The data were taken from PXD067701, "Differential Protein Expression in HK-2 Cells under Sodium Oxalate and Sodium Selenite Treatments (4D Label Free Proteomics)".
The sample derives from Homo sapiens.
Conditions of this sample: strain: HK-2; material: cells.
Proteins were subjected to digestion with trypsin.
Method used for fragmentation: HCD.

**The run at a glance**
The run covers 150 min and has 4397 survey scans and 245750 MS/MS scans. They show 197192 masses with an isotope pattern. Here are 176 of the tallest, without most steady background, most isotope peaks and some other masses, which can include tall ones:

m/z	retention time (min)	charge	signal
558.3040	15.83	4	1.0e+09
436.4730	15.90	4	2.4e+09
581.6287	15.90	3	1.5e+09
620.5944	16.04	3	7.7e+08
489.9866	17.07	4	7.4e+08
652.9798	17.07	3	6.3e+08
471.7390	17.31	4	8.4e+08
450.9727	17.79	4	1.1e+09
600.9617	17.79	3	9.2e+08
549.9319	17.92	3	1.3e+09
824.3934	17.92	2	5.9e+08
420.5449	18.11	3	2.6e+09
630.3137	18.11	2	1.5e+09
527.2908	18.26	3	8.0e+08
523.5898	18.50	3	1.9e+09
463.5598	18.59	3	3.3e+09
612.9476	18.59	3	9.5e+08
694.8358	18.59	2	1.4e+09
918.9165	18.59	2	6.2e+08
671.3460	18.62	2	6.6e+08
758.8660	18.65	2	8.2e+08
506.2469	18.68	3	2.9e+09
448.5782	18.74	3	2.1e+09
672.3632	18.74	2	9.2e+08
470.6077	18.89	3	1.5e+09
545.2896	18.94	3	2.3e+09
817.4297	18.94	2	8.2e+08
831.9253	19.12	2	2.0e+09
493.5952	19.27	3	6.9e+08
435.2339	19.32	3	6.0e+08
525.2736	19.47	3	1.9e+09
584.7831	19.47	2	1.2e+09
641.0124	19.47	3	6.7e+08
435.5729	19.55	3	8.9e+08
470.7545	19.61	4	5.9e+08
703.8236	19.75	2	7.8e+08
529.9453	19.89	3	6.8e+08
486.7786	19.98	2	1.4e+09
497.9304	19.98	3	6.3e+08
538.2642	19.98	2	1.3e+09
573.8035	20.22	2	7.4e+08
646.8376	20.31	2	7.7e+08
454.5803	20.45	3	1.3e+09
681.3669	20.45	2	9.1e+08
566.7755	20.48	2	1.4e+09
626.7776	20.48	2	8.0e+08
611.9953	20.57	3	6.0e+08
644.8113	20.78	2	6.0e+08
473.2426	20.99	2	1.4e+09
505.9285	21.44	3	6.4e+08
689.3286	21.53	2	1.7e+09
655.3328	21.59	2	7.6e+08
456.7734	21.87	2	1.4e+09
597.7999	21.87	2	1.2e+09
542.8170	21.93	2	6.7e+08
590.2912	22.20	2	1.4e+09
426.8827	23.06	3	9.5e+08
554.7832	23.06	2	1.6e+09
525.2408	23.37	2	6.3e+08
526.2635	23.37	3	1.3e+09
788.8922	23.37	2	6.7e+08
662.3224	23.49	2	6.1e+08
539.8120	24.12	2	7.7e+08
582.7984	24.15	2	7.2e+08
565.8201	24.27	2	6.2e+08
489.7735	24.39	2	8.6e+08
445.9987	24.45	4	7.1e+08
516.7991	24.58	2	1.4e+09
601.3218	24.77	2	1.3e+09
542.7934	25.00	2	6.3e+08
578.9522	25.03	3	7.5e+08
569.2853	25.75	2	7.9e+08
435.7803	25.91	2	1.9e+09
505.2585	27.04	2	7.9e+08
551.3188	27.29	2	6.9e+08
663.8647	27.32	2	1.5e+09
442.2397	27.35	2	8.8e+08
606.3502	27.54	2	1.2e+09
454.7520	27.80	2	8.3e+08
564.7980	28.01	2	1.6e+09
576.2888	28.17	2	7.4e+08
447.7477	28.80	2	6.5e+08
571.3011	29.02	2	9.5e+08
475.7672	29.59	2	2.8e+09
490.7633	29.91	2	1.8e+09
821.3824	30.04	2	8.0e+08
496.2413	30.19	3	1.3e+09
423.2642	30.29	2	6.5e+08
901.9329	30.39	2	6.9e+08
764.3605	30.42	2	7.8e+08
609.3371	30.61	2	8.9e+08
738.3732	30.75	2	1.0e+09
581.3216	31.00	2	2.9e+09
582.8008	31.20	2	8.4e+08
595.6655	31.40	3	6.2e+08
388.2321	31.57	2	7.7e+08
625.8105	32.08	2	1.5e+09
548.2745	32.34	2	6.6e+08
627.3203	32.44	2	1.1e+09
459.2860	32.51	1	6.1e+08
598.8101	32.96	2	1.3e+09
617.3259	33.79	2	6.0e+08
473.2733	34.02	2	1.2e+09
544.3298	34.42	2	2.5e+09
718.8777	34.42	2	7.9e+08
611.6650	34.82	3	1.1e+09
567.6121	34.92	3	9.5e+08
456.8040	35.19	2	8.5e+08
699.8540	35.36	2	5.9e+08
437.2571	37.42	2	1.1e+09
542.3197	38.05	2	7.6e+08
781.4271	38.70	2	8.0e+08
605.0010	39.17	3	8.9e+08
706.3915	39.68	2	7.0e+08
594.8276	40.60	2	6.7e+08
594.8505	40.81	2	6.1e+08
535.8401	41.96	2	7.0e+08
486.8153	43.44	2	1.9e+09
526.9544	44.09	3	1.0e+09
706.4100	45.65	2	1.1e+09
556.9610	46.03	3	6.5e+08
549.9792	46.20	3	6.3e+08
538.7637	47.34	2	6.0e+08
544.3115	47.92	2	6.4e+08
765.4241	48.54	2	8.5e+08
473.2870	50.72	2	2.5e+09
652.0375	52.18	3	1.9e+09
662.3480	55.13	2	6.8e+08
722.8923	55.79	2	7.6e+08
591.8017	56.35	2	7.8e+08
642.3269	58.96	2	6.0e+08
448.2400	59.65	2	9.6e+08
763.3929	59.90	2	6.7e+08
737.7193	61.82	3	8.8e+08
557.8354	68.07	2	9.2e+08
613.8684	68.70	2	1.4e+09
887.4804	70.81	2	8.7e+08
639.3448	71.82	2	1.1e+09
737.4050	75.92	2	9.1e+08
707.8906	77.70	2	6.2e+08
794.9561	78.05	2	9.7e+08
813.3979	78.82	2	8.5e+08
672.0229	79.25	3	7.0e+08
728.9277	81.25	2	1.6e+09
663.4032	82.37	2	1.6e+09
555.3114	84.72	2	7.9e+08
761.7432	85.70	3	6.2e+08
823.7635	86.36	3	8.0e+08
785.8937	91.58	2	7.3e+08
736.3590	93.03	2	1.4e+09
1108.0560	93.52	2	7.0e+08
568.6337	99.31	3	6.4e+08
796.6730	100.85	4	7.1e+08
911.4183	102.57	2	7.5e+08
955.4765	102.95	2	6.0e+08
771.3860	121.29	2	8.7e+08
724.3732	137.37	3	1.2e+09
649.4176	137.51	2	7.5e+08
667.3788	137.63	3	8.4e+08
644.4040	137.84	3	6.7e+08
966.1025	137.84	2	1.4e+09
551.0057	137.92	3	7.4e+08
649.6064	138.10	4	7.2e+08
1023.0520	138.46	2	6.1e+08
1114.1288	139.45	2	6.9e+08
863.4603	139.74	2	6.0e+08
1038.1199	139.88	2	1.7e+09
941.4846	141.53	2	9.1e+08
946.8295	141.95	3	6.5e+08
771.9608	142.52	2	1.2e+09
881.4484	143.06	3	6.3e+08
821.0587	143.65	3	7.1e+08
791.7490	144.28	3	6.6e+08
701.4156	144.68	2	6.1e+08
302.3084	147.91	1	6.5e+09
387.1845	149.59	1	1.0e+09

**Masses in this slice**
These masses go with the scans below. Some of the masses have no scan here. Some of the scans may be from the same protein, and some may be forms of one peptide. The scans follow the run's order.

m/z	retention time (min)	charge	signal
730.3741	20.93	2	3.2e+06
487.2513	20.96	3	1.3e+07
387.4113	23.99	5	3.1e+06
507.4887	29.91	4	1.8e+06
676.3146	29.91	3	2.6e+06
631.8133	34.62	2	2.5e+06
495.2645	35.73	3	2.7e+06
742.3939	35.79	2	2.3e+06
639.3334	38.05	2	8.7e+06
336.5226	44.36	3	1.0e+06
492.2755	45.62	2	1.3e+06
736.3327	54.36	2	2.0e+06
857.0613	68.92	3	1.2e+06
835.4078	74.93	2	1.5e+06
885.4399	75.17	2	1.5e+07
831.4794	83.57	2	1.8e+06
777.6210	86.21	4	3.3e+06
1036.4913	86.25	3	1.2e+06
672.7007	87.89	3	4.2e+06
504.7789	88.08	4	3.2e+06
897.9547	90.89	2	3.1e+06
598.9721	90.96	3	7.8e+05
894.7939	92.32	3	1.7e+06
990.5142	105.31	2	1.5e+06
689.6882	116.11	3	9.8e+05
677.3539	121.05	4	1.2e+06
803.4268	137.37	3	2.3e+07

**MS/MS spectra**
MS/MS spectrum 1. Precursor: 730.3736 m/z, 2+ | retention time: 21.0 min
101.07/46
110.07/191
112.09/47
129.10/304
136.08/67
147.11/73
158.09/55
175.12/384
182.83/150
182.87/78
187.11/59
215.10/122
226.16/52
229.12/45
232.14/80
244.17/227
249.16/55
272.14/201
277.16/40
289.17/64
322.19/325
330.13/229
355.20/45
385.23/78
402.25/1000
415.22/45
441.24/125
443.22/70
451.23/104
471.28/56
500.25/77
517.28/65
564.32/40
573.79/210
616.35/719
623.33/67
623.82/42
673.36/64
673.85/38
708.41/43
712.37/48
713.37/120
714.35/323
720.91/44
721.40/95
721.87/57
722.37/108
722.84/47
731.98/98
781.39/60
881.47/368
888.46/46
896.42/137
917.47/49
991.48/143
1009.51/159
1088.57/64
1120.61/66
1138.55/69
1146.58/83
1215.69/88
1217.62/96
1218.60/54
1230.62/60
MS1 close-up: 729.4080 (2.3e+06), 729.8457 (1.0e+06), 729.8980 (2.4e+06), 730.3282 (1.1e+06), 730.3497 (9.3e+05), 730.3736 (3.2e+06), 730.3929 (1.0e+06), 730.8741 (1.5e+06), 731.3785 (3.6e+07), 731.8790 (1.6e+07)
Peptide call: DVVHLDSEKDFR [99%]
From: Protein disulfide-isomerase A5 (PDIA5, Q14554)
Peak annotations: 175.12 -> y1 | 322.19 -> y2 | 781.39 -> y6 | 896.42 -> y7 | 1009.51 -> y8 | 1146.58 -> y9 | 573.79 -> y9^2 | 623.33 -> y10^2 | 215.10 -> b2 | 451.23 -> b4 | 564.32 -> b5 | 1138.55 -> b10 | 158.09 -> y1-17 | 991.48 -> y8-18 | 187.11 -> a2 | 110.07 -> imm H | 112.09 -> imm R-17

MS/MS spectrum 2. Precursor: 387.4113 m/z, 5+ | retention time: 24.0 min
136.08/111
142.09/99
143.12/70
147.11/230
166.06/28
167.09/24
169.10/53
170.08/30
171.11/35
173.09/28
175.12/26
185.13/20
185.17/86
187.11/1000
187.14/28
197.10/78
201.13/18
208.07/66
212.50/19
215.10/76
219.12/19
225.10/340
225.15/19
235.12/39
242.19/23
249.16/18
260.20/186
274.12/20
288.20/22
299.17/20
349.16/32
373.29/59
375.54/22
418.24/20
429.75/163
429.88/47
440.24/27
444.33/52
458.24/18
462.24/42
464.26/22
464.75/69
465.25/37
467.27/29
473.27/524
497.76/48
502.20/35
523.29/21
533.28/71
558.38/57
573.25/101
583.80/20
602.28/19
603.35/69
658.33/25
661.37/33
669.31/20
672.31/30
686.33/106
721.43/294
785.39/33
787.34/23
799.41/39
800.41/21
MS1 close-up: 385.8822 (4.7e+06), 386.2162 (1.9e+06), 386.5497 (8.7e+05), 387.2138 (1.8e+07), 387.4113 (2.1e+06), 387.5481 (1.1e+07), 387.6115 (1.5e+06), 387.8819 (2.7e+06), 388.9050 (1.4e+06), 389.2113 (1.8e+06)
Peptide call: VIPHFTATADAFKDDRK via the M+1 peak [85%]; or none of these [15%]
From: Protein disulfide-isomerase A5 (PDIA5, Q14554)
Peak annotations: 147.11 -> y1 | 418.24 -> y3 | 661.37 -> y5 | 440.24 -> y7^2 | 497.76 -> y8^2 | 533.28 -> y9^2 | 583.80 -> y10^2 | 185.17 -> a2

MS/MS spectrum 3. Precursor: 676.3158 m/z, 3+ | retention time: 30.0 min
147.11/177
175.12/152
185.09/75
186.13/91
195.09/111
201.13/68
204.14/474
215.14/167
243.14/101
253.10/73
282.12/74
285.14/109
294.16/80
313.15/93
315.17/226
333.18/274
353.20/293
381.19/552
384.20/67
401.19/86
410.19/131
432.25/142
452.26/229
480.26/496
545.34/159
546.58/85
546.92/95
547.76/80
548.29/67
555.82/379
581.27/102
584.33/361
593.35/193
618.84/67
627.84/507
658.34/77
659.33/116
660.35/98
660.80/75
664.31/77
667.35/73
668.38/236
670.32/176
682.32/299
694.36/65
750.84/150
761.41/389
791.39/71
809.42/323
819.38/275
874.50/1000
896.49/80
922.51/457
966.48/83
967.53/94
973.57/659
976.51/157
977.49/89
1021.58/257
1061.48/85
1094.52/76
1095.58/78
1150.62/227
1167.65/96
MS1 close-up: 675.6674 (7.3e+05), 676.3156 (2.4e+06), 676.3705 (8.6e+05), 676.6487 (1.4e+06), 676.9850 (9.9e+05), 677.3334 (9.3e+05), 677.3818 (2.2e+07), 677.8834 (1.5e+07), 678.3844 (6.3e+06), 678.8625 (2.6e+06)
Peptide call: ELFHYQDGAFHTEYNR [90%]
From: Protein disulfide-isomerase A5 (PDIA5, Q14554)
Peak annotations: 175.12 -> y1 | 581.27 -> y4 | 682.32 -> y5 | 819.38 -> y6 | 410.19 -> y6^2 | 1094.52 -> y9 | 547.76 -> y9^2 | 750.84 -> y12^2 | 546.58 -> y13^3 | 243.14 -> b2 | 1061.48 -> b9 | 664.31 -> y5-18 | 401.19 -> y6-18^2 | 660.80 -> y11-17^2 | 215.14 -> a2 | 670.32 -> precursor-18^3 | 546.92 -> y13^3 13C

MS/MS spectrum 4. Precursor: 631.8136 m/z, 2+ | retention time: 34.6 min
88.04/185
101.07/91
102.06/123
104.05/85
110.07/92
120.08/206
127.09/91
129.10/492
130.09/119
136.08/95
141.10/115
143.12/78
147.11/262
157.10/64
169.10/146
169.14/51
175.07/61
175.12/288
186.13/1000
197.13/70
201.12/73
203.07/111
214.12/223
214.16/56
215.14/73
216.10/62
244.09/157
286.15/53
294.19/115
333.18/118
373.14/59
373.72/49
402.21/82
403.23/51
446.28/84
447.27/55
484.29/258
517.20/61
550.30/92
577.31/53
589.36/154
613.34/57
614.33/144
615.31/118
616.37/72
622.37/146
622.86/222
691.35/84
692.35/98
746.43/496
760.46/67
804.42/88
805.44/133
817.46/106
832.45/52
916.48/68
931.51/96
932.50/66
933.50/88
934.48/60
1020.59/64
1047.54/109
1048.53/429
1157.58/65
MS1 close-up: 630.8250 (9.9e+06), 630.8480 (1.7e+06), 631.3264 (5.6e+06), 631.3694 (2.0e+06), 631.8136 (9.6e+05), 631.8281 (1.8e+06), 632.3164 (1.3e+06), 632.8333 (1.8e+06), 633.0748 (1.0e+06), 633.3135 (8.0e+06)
Peptide call: SDENAPVFLDR [99%]
From: 1-phosphatidylinositol 4,5-bisphosphate phosphodiesterase beta-4 (PLCB4, Q15147)
Peak annotations: 175.12 -> y1 | 403.23 -> y3 | 550.30 -> y4 | 746.43 -> y6 | 373.72 -> y6^2 | 817.46 -> y7 | 931.51 -> y8 | 203.07 -> b2 | 517.20 -> b5 | 1157.58 -> y10-18 | 175.07 -> a2 | 88.04 -> imm D | 102.06 -> imm E | 120.08 -> imm F

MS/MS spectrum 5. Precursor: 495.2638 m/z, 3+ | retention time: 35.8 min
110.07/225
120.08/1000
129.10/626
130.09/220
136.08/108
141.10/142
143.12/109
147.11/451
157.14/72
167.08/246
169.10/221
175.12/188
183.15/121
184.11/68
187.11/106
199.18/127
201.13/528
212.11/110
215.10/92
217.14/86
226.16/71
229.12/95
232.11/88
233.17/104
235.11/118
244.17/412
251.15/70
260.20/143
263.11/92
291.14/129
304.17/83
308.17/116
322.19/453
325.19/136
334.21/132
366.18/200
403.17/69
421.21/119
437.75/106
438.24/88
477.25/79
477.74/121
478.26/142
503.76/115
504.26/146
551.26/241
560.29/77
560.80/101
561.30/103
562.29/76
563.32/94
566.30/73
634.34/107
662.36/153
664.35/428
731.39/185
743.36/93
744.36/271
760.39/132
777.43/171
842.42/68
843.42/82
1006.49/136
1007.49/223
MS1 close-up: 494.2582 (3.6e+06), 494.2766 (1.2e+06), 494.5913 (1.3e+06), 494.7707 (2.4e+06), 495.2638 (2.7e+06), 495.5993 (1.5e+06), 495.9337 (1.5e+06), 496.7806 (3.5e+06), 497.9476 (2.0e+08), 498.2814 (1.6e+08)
Peptide call: DLHLSQQC(+57.02)ELLK [99%]
From: 1-phosphatidylinositol 4,5-bisphosphate phosphodiesterase beta-4 (PLCB4, Q15147)
Peak annotations: 147.11 -> y1 | 260.20 -> y2 | 662.36 -> y5 | 229.12 -> b2 | 366.18 -> b3 | 566.30 -> b5 | 129.10 -> y1-18 | 130.09 -> y1-17 | 201.13 -> a2 | 110.07 -> imm H

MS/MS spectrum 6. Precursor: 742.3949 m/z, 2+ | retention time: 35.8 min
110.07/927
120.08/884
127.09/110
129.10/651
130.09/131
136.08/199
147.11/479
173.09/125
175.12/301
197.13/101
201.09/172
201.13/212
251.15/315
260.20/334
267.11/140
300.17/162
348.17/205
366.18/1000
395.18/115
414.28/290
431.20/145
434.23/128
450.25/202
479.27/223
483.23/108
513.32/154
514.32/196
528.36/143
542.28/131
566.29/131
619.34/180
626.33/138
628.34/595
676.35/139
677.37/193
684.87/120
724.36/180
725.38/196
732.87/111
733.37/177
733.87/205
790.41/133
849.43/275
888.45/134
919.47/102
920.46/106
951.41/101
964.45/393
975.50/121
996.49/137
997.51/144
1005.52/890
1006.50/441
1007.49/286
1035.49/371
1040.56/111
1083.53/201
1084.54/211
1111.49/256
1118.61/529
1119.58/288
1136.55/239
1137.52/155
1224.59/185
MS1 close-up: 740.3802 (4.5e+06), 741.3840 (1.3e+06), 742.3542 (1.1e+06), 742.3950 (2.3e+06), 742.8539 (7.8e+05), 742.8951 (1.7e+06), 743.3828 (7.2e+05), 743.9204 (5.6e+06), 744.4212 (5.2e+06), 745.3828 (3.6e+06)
The same neutral mass as scan 5, at another charge and at about the same time. Shared peaks include scan 5's b3, b5, y1 and y2.
Peptide call: DLHLSQQC(+57.02)ELLK [99%]
From: 1-phosphatidylinositol 4,5-bisphosphate phosphodiesterase beta-4 (PLCB4, Q15147)
Peak annotations: 147.11 -> y1 | 260.20 -> y2 | 790.41 -> y6 | 1005.52 -> y8 | 1118.61 -> y9 | 628.34 -> y10^2 | 684.87 -> y11^2 | 366.18 -> b3 | 479.27 -> b4 | 566.29 -> b5 | 1111.49 -> b9 | 1224.59 -> b10 | 129.10 -> y1-18 | 130.09 -> y1-17 | 619.34 -> y10-18^2 | 348.17 -> b3-18 | 676.35 -> b6-18 | 964.45 -> b8-18 | 201.13 -> a2 | 733.37 -> precursor-18^2 | 733.87 -> precursor-17^2 | 251.15 -> internal LH | 110.07 -> imm H

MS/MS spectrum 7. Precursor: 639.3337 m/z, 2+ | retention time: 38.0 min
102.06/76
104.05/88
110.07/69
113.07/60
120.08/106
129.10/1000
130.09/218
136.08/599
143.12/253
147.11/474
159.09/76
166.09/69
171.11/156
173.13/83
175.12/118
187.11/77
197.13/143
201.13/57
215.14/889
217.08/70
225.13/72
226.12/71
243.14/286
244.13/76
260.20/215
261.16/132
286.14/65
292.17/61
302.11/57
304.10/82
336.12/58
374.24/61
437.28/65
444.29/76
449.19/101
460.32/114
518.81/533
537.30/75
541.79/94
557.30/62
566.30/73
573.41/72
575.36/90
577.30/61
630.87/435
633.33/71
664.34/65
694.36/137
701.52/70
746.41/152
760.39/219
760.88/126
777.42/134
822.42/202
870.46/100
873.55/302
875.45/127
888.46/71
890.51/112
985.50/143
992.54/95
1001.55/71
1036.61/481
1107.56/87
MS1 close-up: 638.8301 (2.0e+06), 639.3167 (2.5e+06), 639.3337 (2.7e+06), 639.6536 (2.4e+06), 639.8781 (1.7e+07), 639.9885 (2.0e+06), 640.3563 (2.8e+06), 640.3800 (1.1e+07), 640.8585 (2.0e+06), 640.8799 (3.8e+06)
Peptide call: GLDGLQQDYIR [75%]; or none of these [25%]
From: Calcium-transporting ATPase type 2C member 1 (ATP2C1, P98194), if the peptide is right
Peak annotations: 175.12 -> y1 | 566.30 -> y4 | 694.36 -> y5 | 822.42 -> y6 | 992.54 -> y8 | 1107.56 -> y9 | 171.11 -> b2 | 286.14 -> b3 | 143.12 -> a2 | 136.08 -> imm Y

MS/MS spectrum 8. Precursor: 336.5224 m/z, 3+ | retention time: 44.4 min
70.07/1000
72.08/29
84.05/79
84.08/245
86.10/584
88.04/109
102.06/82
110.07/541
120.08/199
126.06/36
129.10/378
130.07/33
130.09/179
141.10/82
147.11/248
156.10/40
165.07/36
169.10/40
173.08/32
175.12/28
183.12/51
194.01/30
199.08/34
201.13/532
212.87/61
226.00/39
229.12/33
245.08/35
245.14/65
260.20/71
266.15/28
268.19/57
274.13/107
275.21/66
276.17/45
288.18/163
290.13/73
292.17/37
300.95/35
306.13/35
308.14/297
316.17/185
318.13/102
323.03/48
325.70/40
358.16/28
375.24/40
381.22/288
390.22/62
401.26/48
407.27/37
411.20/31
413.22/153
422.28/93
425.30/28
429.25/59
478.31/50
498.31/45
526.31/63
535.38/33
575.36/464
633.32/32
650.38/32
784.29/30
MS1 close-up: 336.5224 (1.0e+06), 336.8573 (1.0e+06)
Peptide call: DIEDLFKK [85%]; or DLEDIFKK [10%]
I/L variants: identical fragment masses.
From: 1-phosphatidylinositol 4,5-bisphosphate phosphodiesterase beta-4 (PLCB4, Q15147) (or a close relative)
Peak annotations for the first candidate: 147.11 -> y1 | 275.21 -> y2 | 422.28 -> y3 | 268.19 -> y4^2 | 650.38 -> y5 | 325.70 -> y5^2 | 390.22 -> y6^2 | 229.12 -> b2 | 358.16 -> b3 | 130.09 -> y1-17 | 381.22 -> y6-18^2 | 88.04 -> a1 | 201.13 -> a2 | 84.05 -> imm E-18 | 84.08 -> imm K-17 | 86.10 -> imm L/I | 102.06 -> imm E | 120.08 -> imm F

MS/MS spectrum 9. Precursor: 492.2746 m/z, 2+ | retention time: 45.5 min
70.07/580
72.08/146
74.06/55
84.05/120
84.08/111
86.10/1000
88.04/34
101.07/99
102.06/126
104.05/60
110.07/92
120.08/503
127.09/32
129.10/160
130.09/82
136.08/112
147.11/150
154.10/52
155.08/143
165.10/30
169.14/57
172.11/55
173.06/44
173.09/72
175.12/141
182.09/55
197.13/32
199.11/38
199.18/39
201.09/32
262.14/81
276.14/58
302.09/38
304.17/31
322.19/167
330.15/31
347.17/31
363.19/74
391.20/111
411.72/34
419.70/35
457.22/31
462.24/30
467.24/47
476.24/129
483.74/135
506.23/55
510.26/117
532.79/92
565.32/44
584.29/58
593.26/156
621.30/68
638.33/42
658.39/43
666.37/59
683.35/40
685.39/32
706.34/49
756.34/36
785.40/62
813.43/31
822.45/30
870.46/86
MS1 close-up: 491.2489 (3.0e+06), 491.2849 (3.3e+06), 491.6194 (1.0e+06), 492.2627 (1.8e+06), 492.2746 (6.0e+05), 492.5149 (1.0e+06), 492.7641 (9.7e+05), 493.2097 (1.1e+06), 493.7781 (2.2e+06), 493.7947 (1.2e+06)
Peptide call: LGFTNYIR [80%]; or none of these [20%]
From: Protein disulfide-isomerase A5 (PDIA5, Q14554), if the peptide is right
Peak annotations: 175.12 -> y1 | 565.32 -> y4 | 666.37 -> y5 | 813.43 -> y6 | 870.46 -> y7 | 74.06 -> imm T | 86.10 -> imm L/I | 120.08 -> imm F | 136.08 -> imm Y

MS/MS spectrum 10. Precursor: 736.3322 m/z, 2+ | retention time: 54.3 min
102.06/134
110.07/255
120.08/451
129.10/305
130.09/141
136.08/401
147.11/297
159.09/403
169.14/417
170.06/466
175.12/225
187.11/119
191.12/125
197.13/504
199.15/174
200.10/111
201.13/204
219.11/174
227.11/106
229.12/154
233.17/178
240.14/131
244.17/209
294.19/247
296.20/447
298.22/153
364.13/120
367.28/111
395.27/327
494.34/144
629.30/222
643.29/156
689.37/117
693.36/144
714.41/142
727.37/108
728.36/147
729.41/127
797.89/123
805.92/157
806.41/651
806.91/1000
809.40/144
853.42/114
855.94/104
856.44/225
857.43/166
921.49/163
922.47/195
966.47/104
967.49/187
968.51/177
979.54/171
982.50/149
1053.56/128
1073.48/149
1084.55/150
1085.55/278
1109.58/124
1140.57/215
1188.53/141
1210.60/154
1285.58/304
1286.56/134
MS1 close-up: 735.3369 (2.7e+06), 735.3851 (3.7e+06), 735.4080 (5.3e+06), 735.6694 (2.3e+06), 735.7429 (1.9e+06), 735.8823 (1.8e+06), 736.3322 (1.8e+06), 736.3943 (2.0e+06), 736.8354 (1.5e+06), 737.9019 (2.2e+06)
Peptide call: WPDDTEVYGDFK [90%]
From: Receptor-type tyrosine-protein phosphatase kappa (PTPRK, Q15262)
Peak annotations: 147.11 -> y1 | 294.19 -> y2 | 629.30 -> y5 | 1073.48 -> y9 | 1285.58 -> y11 | 643.29 -> y11^2 | 129.10 -> y1-18 | 130.09 -> y1-17 | 102.06 -> imm E | 120.08 -> imm F | 136.08 -> imm Y | 159.09 -> imm W

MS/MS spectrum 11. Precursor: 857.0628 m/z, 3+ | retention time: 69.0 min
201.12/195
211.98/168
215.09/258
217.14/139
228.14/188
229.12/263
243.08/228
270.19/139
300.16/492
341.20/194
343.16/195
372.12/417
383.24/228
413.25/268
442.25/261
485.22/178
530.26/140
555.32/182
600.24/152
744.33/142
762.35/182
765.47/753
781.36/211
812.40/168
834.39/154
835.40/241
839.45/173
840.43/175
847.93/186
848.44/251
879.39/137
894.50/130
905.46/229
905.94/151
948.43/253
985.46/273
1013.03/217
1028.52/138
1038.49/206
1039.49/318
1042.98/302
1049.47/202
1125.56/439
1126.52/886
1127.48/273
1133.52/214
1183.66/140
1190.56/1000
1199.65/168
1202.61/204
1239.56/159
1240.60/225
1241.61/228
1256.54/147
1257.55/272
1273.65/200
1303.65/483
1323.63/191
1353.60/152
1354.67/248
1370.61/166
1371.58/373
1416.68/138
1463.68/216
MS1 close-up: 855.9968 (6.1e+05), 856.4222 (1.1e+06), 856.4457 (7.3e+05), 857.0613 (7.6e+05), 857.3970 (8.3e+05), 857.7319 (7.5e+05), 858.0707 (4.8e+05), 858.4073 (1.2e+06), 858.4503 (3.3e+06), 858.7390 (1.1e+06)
Peptide call: C(+39.99)VELDC(+57.02)WDGKGEDQEPIITHGK [40%]; or none of these [60%]
From: 1-phosphatidylinositol 4,5-bisphosphate phosphodiesterase beta-4 (PLCB4, Q15147), if the peptide is right
Peak annotations: 341.20 -> y3 | 442.25 -> y4 | 555.32 -> y5 | 765.47 -> y7 | 383.24 -> y7^2 | 894.50 -> y8 | 812.40 -> y15^2 | 905.46 -> y16^2 | 985.46 -> y17^2 | 1042.98 -> y18^2 | 243.08 -> b2 | 372.12 -> b3 | 485.22 -> b4 | 600.24 -> b5 | 215.09 -> a2

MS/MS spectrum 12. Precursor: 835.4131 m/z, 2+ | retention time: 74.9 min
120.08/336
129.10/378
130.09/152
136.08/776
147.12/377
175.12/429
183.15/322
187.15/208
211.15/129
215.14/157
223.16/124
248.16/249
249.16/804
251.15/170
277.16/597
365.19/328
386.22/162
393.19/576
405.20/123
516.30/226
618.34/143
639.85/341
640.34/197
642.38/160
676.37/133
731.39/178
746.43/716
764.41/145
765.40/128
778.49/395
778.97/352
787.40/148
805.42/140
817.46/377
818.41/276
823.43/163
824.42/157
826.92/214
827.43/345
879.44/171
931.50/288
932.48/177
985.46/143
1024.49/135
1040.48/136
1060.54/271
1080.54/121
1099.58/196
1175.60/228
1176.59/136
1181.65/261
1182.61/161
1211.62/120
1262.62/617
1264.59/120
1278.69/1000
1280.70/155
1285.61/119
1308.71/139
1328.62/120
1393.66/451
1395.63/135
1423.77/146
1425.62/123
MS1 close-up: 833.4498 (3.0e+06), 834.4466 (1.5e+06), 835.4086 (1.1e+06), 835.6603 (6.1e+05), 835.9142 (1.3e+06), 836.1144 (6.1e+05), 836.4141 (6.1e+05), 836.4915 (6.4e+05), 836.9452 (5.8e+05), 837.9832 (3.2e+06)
Against scan 4, this peptide measures about 407.20 Da heavier. The peaks in common include scan 4's y1, y6, y7 and y8.
Peptide call: YLMSDENAPVFLDR [99%]
From: 1-phosphatidylinositol 4,5-bisphosphate phosphodiesterase beta-4 (PLCB4, Q15147)
Peak annotations: 175.12 -> y1 | 746.43 -> y6 | 817.46 -> y7 | 931.50 -> y8 | 1060.54 -> y9 | 1175.60 -> y10 | 1262.62 -> y11 | 1393.66 -> y12 | 277.16 -> b2 | 249.16 -> a2 | 120.08 -> imm F | 136.08 -> imm Y

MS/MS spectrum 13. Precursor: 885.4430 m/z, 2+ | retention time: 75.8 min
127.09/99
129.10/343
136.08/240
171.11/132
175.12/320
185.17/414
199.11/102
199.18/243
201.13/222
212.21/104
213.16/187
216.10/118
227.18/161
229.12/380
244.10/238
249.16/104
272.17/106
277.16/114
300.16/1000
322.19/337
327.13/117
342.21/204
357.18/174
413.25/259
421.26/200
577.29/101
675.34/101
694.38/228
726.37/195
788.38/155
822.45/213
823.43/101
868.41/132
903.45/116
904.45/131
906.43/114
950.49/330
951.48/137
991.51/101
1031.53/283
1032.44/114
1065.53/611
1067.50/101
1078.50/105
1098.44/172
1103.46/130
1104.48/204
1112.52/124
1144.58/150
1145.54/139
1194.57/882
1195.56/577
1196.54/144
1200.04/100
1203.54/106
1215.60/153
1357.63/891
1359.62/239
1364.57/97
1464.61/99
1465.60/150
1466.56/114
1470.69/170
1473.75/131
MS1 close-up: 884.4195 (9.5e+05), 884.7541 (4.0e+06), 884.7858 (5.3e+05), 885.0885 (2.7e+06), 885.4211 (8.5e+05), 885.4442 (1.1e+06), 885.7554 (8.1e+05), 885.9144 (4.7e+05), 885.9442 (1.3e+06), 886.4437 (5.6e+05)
Peptide call: ADILYEDQQC(+57.02)LVFR [99%]
From: Adenosine 5'-monophosphoramidase HINT2 (HINT2, Q9BX68)
Peak annotations: 175.12 -> y1 | 322.19 -> y2 | 421.26 -> y3 | 694.38 -> y5 | 822.45 -> y6 | 950.49 -> y7 | 1065.53 -> y8 | 1194.57 -> y9 | 1357.63 -> y10 | 300.16 -> b3 | 413.25 -> b4 | 272.17 -> a3 | 342.21 -> internal DIL | 136.08 -> imm Y

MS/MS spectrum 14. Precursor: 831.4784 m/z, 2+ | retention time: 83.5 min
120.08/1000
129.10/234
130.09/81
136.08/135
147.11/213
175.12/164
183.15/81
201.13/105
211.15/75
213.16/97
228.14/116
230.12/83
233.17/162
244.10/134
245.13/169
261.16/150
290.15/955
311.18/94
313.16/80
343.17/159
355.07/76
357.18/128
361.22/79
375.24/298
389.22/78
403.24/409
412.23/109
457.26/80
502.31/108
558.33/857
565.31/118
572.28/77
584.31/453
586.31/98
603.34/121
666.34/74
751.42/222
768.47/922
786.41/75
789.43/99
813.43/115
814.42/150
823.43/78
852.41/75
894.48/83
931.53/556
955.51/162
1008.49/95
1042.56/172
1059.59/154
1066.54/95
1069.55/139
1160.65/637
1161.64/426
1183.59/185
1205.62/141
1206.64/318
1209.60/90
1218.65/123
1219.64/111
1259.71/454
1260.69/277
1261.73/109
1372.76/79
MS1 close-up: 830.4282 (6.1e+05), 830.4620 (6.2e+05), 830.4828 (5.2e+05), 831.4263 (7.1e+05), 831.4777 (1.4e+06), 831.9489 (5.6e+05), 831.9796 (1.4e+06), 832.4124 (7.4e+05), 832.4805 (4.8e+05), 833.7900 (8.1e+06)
Peptide call: AAFIVTQYPLPNTVK [99%]
From: Receptor-type tyrosine-protein phosphatase kappa (PTPRK, Q15262)
Peak annotations: 147.11 -> y1 | 558.33 -> y5 | 768.47 -> y7 | 931.53 -> y8 | 1059.59 -> y9 | 1160.65 -> y10 | 1259.71 -> y11 | 290.15 -> b3 | 403.24 -> b4 | 502.31 -> b5 | 894.48 -> b8 | 129.10 -> y1-18 | 130.09 -> y1-17 | 457.26 -> y8-18^2 | 1042.56 -> y9-17 | 751.42 -> y13-18^2 | 375.24 -> a4 | 183.15 -> internal PL-28 | 201.13 -> internal VT | 211.15 -> internal PL | 213.16 -> internal IV | 230.12 -> internal TQ | 233.17 -> internal FI-28 | 261.16 -> internal FI | 120.08 -> imm F | 136.08 -> imm Y

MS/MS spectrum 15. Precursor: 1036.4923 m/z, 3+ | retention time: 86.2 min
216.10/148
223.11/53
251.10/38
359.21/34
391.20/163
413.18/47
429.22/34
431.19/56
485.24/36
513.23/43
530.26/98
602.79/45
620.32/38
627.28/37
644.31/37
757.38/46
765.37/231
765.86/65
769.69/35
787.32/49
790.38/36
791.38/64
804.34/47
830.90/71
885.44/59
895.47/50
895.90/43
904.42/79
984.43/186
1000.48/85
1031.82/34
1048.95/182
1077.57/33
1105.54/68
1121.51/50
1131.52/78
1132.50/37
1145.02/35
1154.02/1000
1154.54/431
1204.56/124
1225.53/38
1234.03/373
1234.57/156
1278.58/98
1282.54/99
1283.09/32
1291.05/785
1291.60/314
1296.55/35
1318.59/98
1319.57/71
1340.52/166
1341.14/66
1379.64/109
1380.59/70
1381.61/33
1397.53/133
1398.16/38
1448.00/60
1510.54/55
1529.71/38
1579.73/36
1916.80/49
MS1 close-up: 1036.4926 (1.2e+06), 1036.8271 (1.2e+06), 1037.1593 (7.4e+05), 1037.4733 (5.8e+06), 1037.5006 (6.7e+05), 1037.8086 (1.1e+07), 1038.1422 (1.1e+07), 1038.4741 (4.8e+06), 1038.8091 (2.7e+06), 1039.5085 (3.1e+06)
Peptide call: SYADQSTLHAEDPLSITFMDQHNFSPR [90%]
From: Receptor-type tyrosine-protein phosphatase kappa (PTPRK, Q15262)
Peak annotations: 359.21 -> y3 | 620.32 -> y5 | 757.38 -> y6 | 885.44 -> y7 | 1000.48 -> y8 | 1131.52 -> y9 | 1278.58 -> y10 | 1379.64 -> y11 | 1579.73 -> y13 | 790.38 -> y13^2 | 1121.51 -> y19^2 | 251.10 -> b2 | 1318.59 -> b12 | 223.11 -> a2
Looks chimeric with: TNTNVNC(+57.02)PIEC(+57.02)FMPLDVQADREDSRE (3+), giving 216.10 -> b2 | 391.20 -> y3 | 431.19 -> b4 | 530.26 -> b5 | 644.31 -> b6 | 791.38 -> y6 | 804.34 -> b7 | 1204.56 -> y10

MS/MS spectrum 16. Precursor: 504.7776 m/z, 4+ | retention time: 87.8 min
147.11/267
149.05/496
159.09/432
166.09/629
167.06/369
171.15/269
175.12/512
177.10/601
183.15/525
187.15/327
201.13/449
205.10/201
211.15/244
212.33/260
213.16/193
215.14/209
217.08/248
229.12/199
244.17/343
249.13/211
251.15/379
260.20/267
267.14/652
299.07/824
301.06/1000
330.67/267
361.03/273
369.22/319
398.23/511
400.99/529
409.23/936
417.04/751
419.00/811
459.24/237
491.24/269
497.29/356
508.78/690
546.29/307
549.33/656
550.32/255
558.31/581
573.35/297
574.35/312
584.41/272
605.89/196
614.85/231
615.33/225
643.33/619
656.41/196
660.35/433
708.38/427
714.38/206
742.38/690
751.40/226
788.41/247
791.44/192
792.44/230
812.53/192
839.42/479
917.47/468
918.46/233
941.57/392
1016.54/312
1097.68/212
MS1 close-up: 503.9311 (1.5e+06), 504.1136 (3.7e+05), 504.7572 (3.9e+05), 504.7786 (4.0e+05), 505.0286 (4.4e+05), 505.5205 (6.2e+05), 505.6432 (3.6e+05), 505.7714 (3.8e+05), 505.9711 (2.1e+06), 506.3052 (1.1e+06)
Peptide call: GAPISAYQIVVEELHPHR [99%]
From: Receptor-type tyrosine-protein phosphatase kappa (PTPRK, Q15262)
Peak annotations: 175.12 -> y1 | 409.23 -> y3 | 546.29 -> y4 | 788.41 -> y6 | 917.47 -> y7 | 459.24 -> y7^2 | 1016.54 -> y8 | 508.78 -> y8^2 | 558.31 -> y9^2 | 614.85 -> y10^2 | 660.35 -> b7 | 751.40 -> y12-18^2

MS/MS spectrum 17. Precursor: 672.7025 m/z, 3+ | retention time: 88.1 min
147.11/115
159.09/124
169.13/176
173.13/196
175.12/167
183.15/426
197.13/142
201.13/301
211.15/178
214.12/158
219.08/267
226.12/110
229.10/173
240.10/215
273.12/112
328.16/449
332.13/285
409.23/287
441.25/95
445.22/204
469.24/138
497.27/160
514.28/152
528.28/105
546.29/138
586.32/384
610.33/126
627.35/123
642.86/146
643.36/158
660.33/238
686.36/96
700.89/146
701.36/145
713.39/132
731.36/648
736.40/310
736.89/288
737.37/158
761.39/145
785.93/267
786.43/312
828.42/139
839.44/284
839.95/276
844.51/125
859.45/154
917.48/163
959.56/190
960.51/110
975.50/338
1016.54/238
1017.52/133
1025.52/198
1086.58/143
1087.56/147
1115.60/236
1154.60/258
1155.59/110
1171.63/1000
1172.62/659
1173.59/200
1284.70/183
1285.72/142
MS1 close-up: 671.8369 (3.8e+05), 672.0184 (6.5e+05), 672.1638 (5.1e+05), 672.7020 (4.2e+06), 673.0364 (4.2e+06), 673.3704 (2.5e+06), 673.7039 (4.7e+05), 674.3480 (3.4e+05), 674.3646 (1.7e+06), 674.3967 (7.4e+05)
The same neutral mass as scan 16, at another charge and at about the same time. Shared peaks include that scan's b7, y1, y3, y4, y7 and y8.
Peptide call: GAPISAYQIVVEELHPHR [90%]
From: Receptor-type tyrosine-protein phosphatase kappa (PTPRK, Q15262)
Peak annotations: 175.12 -> y1 | 409.23 -> y3 | 546.29 -> y4 | 917.48 -> y7 | 1016.54 -> y8 | 1115.60 -> y9 | 839.44 -> y14^2 | 226.12 -> b3 | 497.27 -> b6 | 660.33 -> b7

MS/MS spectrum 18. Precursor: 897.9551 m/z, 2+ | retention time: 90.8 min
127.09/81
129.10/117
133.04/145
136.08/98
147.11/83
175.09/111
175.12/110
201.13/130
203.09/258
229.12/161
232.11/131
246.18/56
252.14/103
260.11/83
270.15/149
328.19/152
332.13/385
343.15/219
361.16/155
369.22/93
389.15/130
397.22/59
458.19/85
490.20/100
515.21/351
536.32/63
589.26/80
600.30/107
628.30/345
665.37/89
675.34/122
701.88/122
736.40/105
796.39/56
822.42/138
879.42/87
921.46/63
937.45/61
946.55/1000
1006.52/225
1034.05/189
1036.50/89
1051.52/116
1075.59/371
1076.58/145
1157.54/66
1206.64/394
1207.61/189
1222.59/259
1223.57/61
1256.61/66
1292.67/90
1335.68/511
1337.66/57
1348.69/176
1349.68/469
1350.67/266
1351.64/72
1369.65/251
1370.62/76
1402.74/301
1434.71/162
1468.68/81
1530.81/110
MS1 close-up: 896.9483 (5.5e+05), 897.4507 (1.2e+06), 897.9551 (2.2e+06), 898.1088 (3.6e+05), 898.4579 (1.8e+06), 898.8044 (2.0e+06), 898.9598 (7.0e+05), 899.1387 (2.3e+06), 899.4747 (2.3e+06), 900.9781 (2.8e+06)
Peptide call: VTC(+57.02)VEMEPLAEYVVR [99%]
From: Receptor-type tyrosine-protein phosphatase kappa (PTPRK, Q15262)
Peak annotations: 175.12 -> y1 | 536.32 -> y4 | 665.37 -> y5 | 736.40 -> y6 | 946.55 -> y8 | 1075.59 -> y9 | 1206.64 -> y10 | 1335.68 -> y11 | 1434.71 -> y12 | 201.13 -> b2 | 361.16 -> b3 | 589.26 -> b5 | 343.15 -> b3-18 | 389.15 -> internal C(+57.02)VE | 490.20 -> internal TC(+57.02)VE | 133.04 -> imm C(cam) | 136.08 -> imm Y

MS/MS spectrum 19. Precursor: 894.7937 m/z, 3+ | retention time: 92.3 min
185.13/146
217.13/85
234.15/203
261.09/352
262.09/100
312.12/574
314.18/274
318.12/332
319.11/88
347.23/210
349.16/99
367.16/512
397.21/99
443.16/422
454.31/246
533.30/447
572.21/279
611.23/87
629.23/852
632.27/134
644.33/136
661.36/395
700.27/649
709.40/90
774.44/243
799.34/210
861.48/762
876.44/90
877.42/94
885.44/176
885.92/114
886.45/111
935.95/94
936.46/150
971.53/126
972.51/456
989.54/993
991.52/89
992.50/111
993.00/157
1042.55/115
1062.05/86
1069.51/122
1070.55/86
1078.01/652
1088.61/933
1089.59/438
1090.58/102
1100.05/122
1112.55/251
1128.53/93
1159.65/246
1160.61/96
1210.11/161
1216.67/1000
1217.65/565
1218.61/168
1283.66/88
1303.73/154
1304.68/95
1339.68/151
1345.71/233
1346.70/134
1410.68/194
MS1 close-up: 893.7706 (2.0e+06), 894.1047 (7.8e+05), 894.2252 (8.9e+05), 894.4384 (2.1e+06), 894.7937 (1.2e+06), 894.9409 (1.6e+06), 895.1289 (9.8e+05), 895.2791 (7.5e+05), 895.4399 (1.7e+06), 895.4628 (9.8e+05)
Peptide call: LAELTPGFSGADIANIC(+57.02)NEAALHAAR [60%]; or none of these [40%]
From: Mitochondrial inner membrane m-AAA protease component paraplegin (SPG7, Q9UQ90), if the peptide is right
Peak annotations: 709.40 -> y7 | 1410.68 -> y13 | 1078.01 -> y21^2 | 1128.53 -> y22^2 | 185.13 -> b2 | 314.18 -> b3 | 1069.51 -> y21-17^2 | 1210.11 -> b24-18^2

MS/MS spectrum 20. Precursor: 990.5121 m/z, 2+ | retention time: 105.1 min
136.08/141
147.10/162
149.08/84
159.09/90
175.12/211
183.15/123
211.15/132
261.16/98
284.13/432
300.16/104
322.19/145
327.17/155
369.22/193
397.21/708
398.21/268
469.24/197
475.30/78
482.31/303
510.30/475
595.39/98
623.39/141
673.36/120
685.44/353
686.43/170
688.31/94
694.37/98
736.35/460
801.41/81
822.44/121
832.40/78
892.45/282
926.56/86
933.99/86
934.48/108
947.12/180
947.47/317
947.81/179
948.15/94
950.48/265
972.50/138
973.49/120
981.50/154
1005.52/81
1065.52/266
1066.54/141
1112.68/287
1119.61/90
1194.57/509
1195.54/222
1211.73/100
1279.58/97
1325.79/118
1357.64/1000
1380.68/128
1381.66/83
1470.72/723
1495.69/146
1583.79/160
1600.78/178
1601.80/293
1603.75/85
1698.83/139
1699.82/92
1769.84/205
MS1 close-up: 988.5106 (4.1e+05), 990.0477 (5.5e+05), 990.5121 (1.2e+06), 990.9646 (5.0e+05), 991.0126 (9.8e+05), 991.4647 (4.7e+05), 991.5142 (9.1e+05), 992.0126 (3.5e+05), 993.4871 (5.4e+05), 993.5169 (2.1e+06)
Against scan 13, this peptide measures about 210.14 Da heavier. Recurring here: that scan's y1, y2, y5, y6, y7, y8, y9 and y10. Moved by the same mass: scan 13's b3 to 510.30 (b5 here), b4 to 623.39 (b6 here).
Peptide call: LPADILYEDQQC(+57.02)LVFR [99%]
From: Adenosine 5'-monophosphoramidase HINT2 (HINT2, Q9BX68)
Peak annotations: 175.12 -> y1 | 322.19 -> y2 | 694.37 -> y5 | 822.44 -> y6 | 950.48 -> y7 | 1065.52 -> y8 | 1194.57 -> y9 | 1357.64 -> y10 | 1470.72 -> y11 | 1583.79 -> y12 | 1698.83 -> y13 | 1769.84 -> y14 | 211.15 -> b2 | 397.21 -> b4 | 510.30 -> b5 | 623.39 -> b6 | 183.15 -> a2 | 595.39 -> a6 | 981.50 -> precursor-18^2 | 284.13 -> internal PAD | 300.16 -> internal ADI | 673.36 -> internal PADILY | 136.08 -> imm Y

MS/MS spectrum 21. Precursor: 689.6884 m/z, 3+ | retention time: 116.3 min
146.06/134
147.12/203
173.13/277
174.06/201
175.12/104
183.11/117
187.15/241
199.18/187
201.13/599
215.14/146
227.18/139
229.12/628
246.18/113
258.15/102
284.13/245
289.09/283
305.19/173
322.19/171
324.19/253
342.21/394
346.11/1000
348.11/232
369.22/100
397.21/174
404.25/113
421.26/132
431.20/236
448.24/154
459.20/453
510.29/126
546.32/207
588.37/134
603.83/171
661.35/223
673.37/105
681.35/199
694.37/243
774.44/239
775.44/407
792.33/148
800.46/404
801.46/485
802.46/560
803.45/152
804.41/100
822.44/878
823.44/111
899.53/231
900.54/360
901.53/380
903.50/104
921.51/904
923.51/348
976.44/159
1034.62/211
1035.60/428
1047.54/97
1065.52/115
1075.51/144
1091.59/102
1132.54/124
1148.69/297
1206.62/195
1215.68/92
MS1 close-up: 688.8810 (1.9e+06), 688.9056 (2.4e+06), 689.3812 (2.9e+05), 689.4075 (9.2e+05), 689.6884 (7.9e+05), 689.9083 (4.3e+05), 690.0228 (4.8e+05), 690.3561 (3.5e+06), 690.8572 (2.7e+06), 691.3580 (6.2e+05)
Compared with scan 20, this peptide measures about 87.03 Da heavier. The peaks in common include that scan's y1, y2, y5, y6 and y8.
Peptide call: SLPADILYEDQQC(+57.02)LVFR [99%]
From: Adenosine 5'-monophosphoramidase HINT2 (HINT2, Q9BX68)
Peak annotations: 175.12 -> y1 | 322.19 -> y2 | 421.26 -> y3 | 694.37 -> y5 | 822.44 -> y6 | 1065.52 -> y8 | 201.13 -> b2 | 369.22 -> b4 | 183.11 -> b2-18 | 173.13 -> a2

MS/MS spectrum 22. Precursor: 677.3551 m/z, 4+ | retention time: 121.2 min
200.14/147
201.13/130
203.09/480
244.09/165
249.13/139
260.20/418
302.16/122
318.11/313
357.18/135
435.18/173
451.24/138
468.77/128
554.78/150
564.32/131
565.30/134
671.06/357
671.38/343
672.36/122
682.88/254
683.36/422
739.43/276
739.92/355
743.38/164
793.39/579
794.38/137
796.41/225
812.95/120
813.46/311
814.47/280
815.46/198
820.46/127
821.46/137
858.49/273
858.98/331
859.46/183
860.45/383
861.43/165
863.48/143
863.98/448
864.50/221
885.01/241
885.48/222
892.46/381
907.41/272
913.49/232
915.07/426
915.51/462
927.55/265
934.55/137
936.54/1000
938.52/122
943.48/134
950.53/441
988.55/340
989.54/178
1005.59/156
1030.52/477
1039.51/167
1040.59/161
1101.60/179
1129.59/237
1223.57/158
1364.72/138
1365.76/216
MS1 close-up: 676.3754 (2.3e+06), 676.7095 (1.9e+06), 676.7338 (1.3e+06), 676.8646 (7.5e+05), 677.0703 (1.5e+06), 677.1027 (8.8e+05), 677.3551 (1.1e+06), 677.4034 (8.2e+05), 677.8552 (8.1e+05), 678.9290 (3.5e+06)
Peptide call: INGDKTDYLTVDQLVSFLNEHQR via the M+1 peak [85%]; or none of these [15%]
From: 1-phosphatidylinositol 4,5-bisphosphate phosphodiesterase beta-4 (PLCB4, Q15147)
Peak annotations: 796.41 -> y6 | 943.48 -> y7 | 1030.52 -> y8 | 1129.59 -> y9 | 565.30 -> y9^2 | 743.38 -> y12^2 | 907.41 -> b8 | 200.14 -> a2

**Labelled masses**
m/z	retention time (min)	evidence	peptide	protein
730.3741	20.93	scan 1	DVVHLDSEKDFR	PDIA5
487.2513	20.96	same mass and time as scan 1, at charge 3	DVVHLDSEKDFR	PDIA5
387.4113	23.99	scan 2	VIPHFTATADAFKDDRK via the M+1 peak	PDIA5
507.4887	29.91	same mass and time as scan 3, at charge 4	ELFHYQDGAFHTEYNR	PDIA5
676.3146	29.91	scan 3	ELFHYQDGAFHTEYNR	PDIA5
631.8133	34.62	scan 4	SDENAPVFLDR	PLCB4
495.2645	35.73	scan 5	DLHLSQQC(+57.02)ELLK	PLCB4
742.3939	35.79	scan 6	DLHLSQQC(+57.02)ELLK	PLCB4
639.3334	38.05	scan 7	GLDGLQQDYIR (uncertain)	ATP2C1, if the peptide is right
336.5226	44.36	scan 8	DIEDLFKK	PLCB4 (or a close relative)
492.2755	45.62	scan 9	LGFTNYIR (uncertain)	PDIA5, if the peptide is right
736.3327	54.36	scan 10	WPDDTEVYGDFK	PTPRK
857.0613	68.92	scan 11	C(+39.99)VELDC(+57.02)WDGKGEDQEPIITHGK (only a guess)	PLCB4, if the peptide is right
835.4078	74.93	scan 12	YLMSDENAPVFLDR	PLCB4
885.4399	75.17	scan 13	ADILYEDQQC(+57.02)LVFR	HINT2
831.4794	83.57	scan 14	AAFIVTQYPLPNTVK	PTPRK
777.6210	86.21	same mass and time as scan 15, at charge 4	SYADQSTLHAEDPLSITFMDQHNFSPR	PTPRK
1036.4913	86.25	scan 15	SYADQSTLHAEDPLSITFMDQHNFSPR	PTPRK
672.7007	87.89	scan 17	GAPISAYQIVVEELHPHR	PTPRK
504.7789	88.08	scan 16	GAPISAYQIVVEELHPHR	PTPRK
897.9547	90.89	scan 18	VTC(+57.02)VEMEPLAEYVVR	PTPRK
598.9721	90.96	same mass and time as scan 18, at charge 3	VTC(+57.02)VEMEPLAEYVVR	PTPRK
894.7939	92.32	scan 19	LAELTPGFSGADIANIC(+57.02)NEAALHAAR (uncertain)	SPG7, if the peptide is right
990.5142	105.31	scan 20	LPADILYEDQQC(+57.02)LVFR	HINT2
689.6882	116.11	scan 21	SLPADILYEDQQC(+57.02)LVFR	HINT2
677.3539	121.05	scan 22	INGDKTDYLTVDQLVSFLNEHQR via the M+1 peak	PLCB4
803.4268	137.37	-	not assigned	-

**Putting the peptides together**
- Scans 1, 2 and 3: 3 peptides of Protein disulfide-isomerase A5 (PDIA5, Q14554). These scans cover residues 109-124, 152-163 and 432-448 of its 519 residues. Scan 9 may belong here too.
- Scans 4, 5, 6, 8, 12 and 22: 5 peptides of 1-phosphatidylinositol 4,5-bisphosphate phosphodiesterase beta-4 (PLCB4, Q15147). These scans cover residues 221-251, 295-308 and 1040-1051 of its 1175 residues. 1 of the peptides could also come from a close relative. Scan 11 may belong here too.
- Scans 10, 14, 15, 16, 17 and 18: 5 peptides of Receptor-type tyrosine-protein phosphatase kappa (PTPRK, Q15262). These scans cover residues 624-641, 804-830, 999-1025 and 1242-1256 of its 1439 residues.
- Scans 13, 20 and 21: 3 peptides of Adenosine 5'-monophosphoramidase HINT2 (HINT2, Q9BX68). These scans cover residues 63-79 of its 163 residues.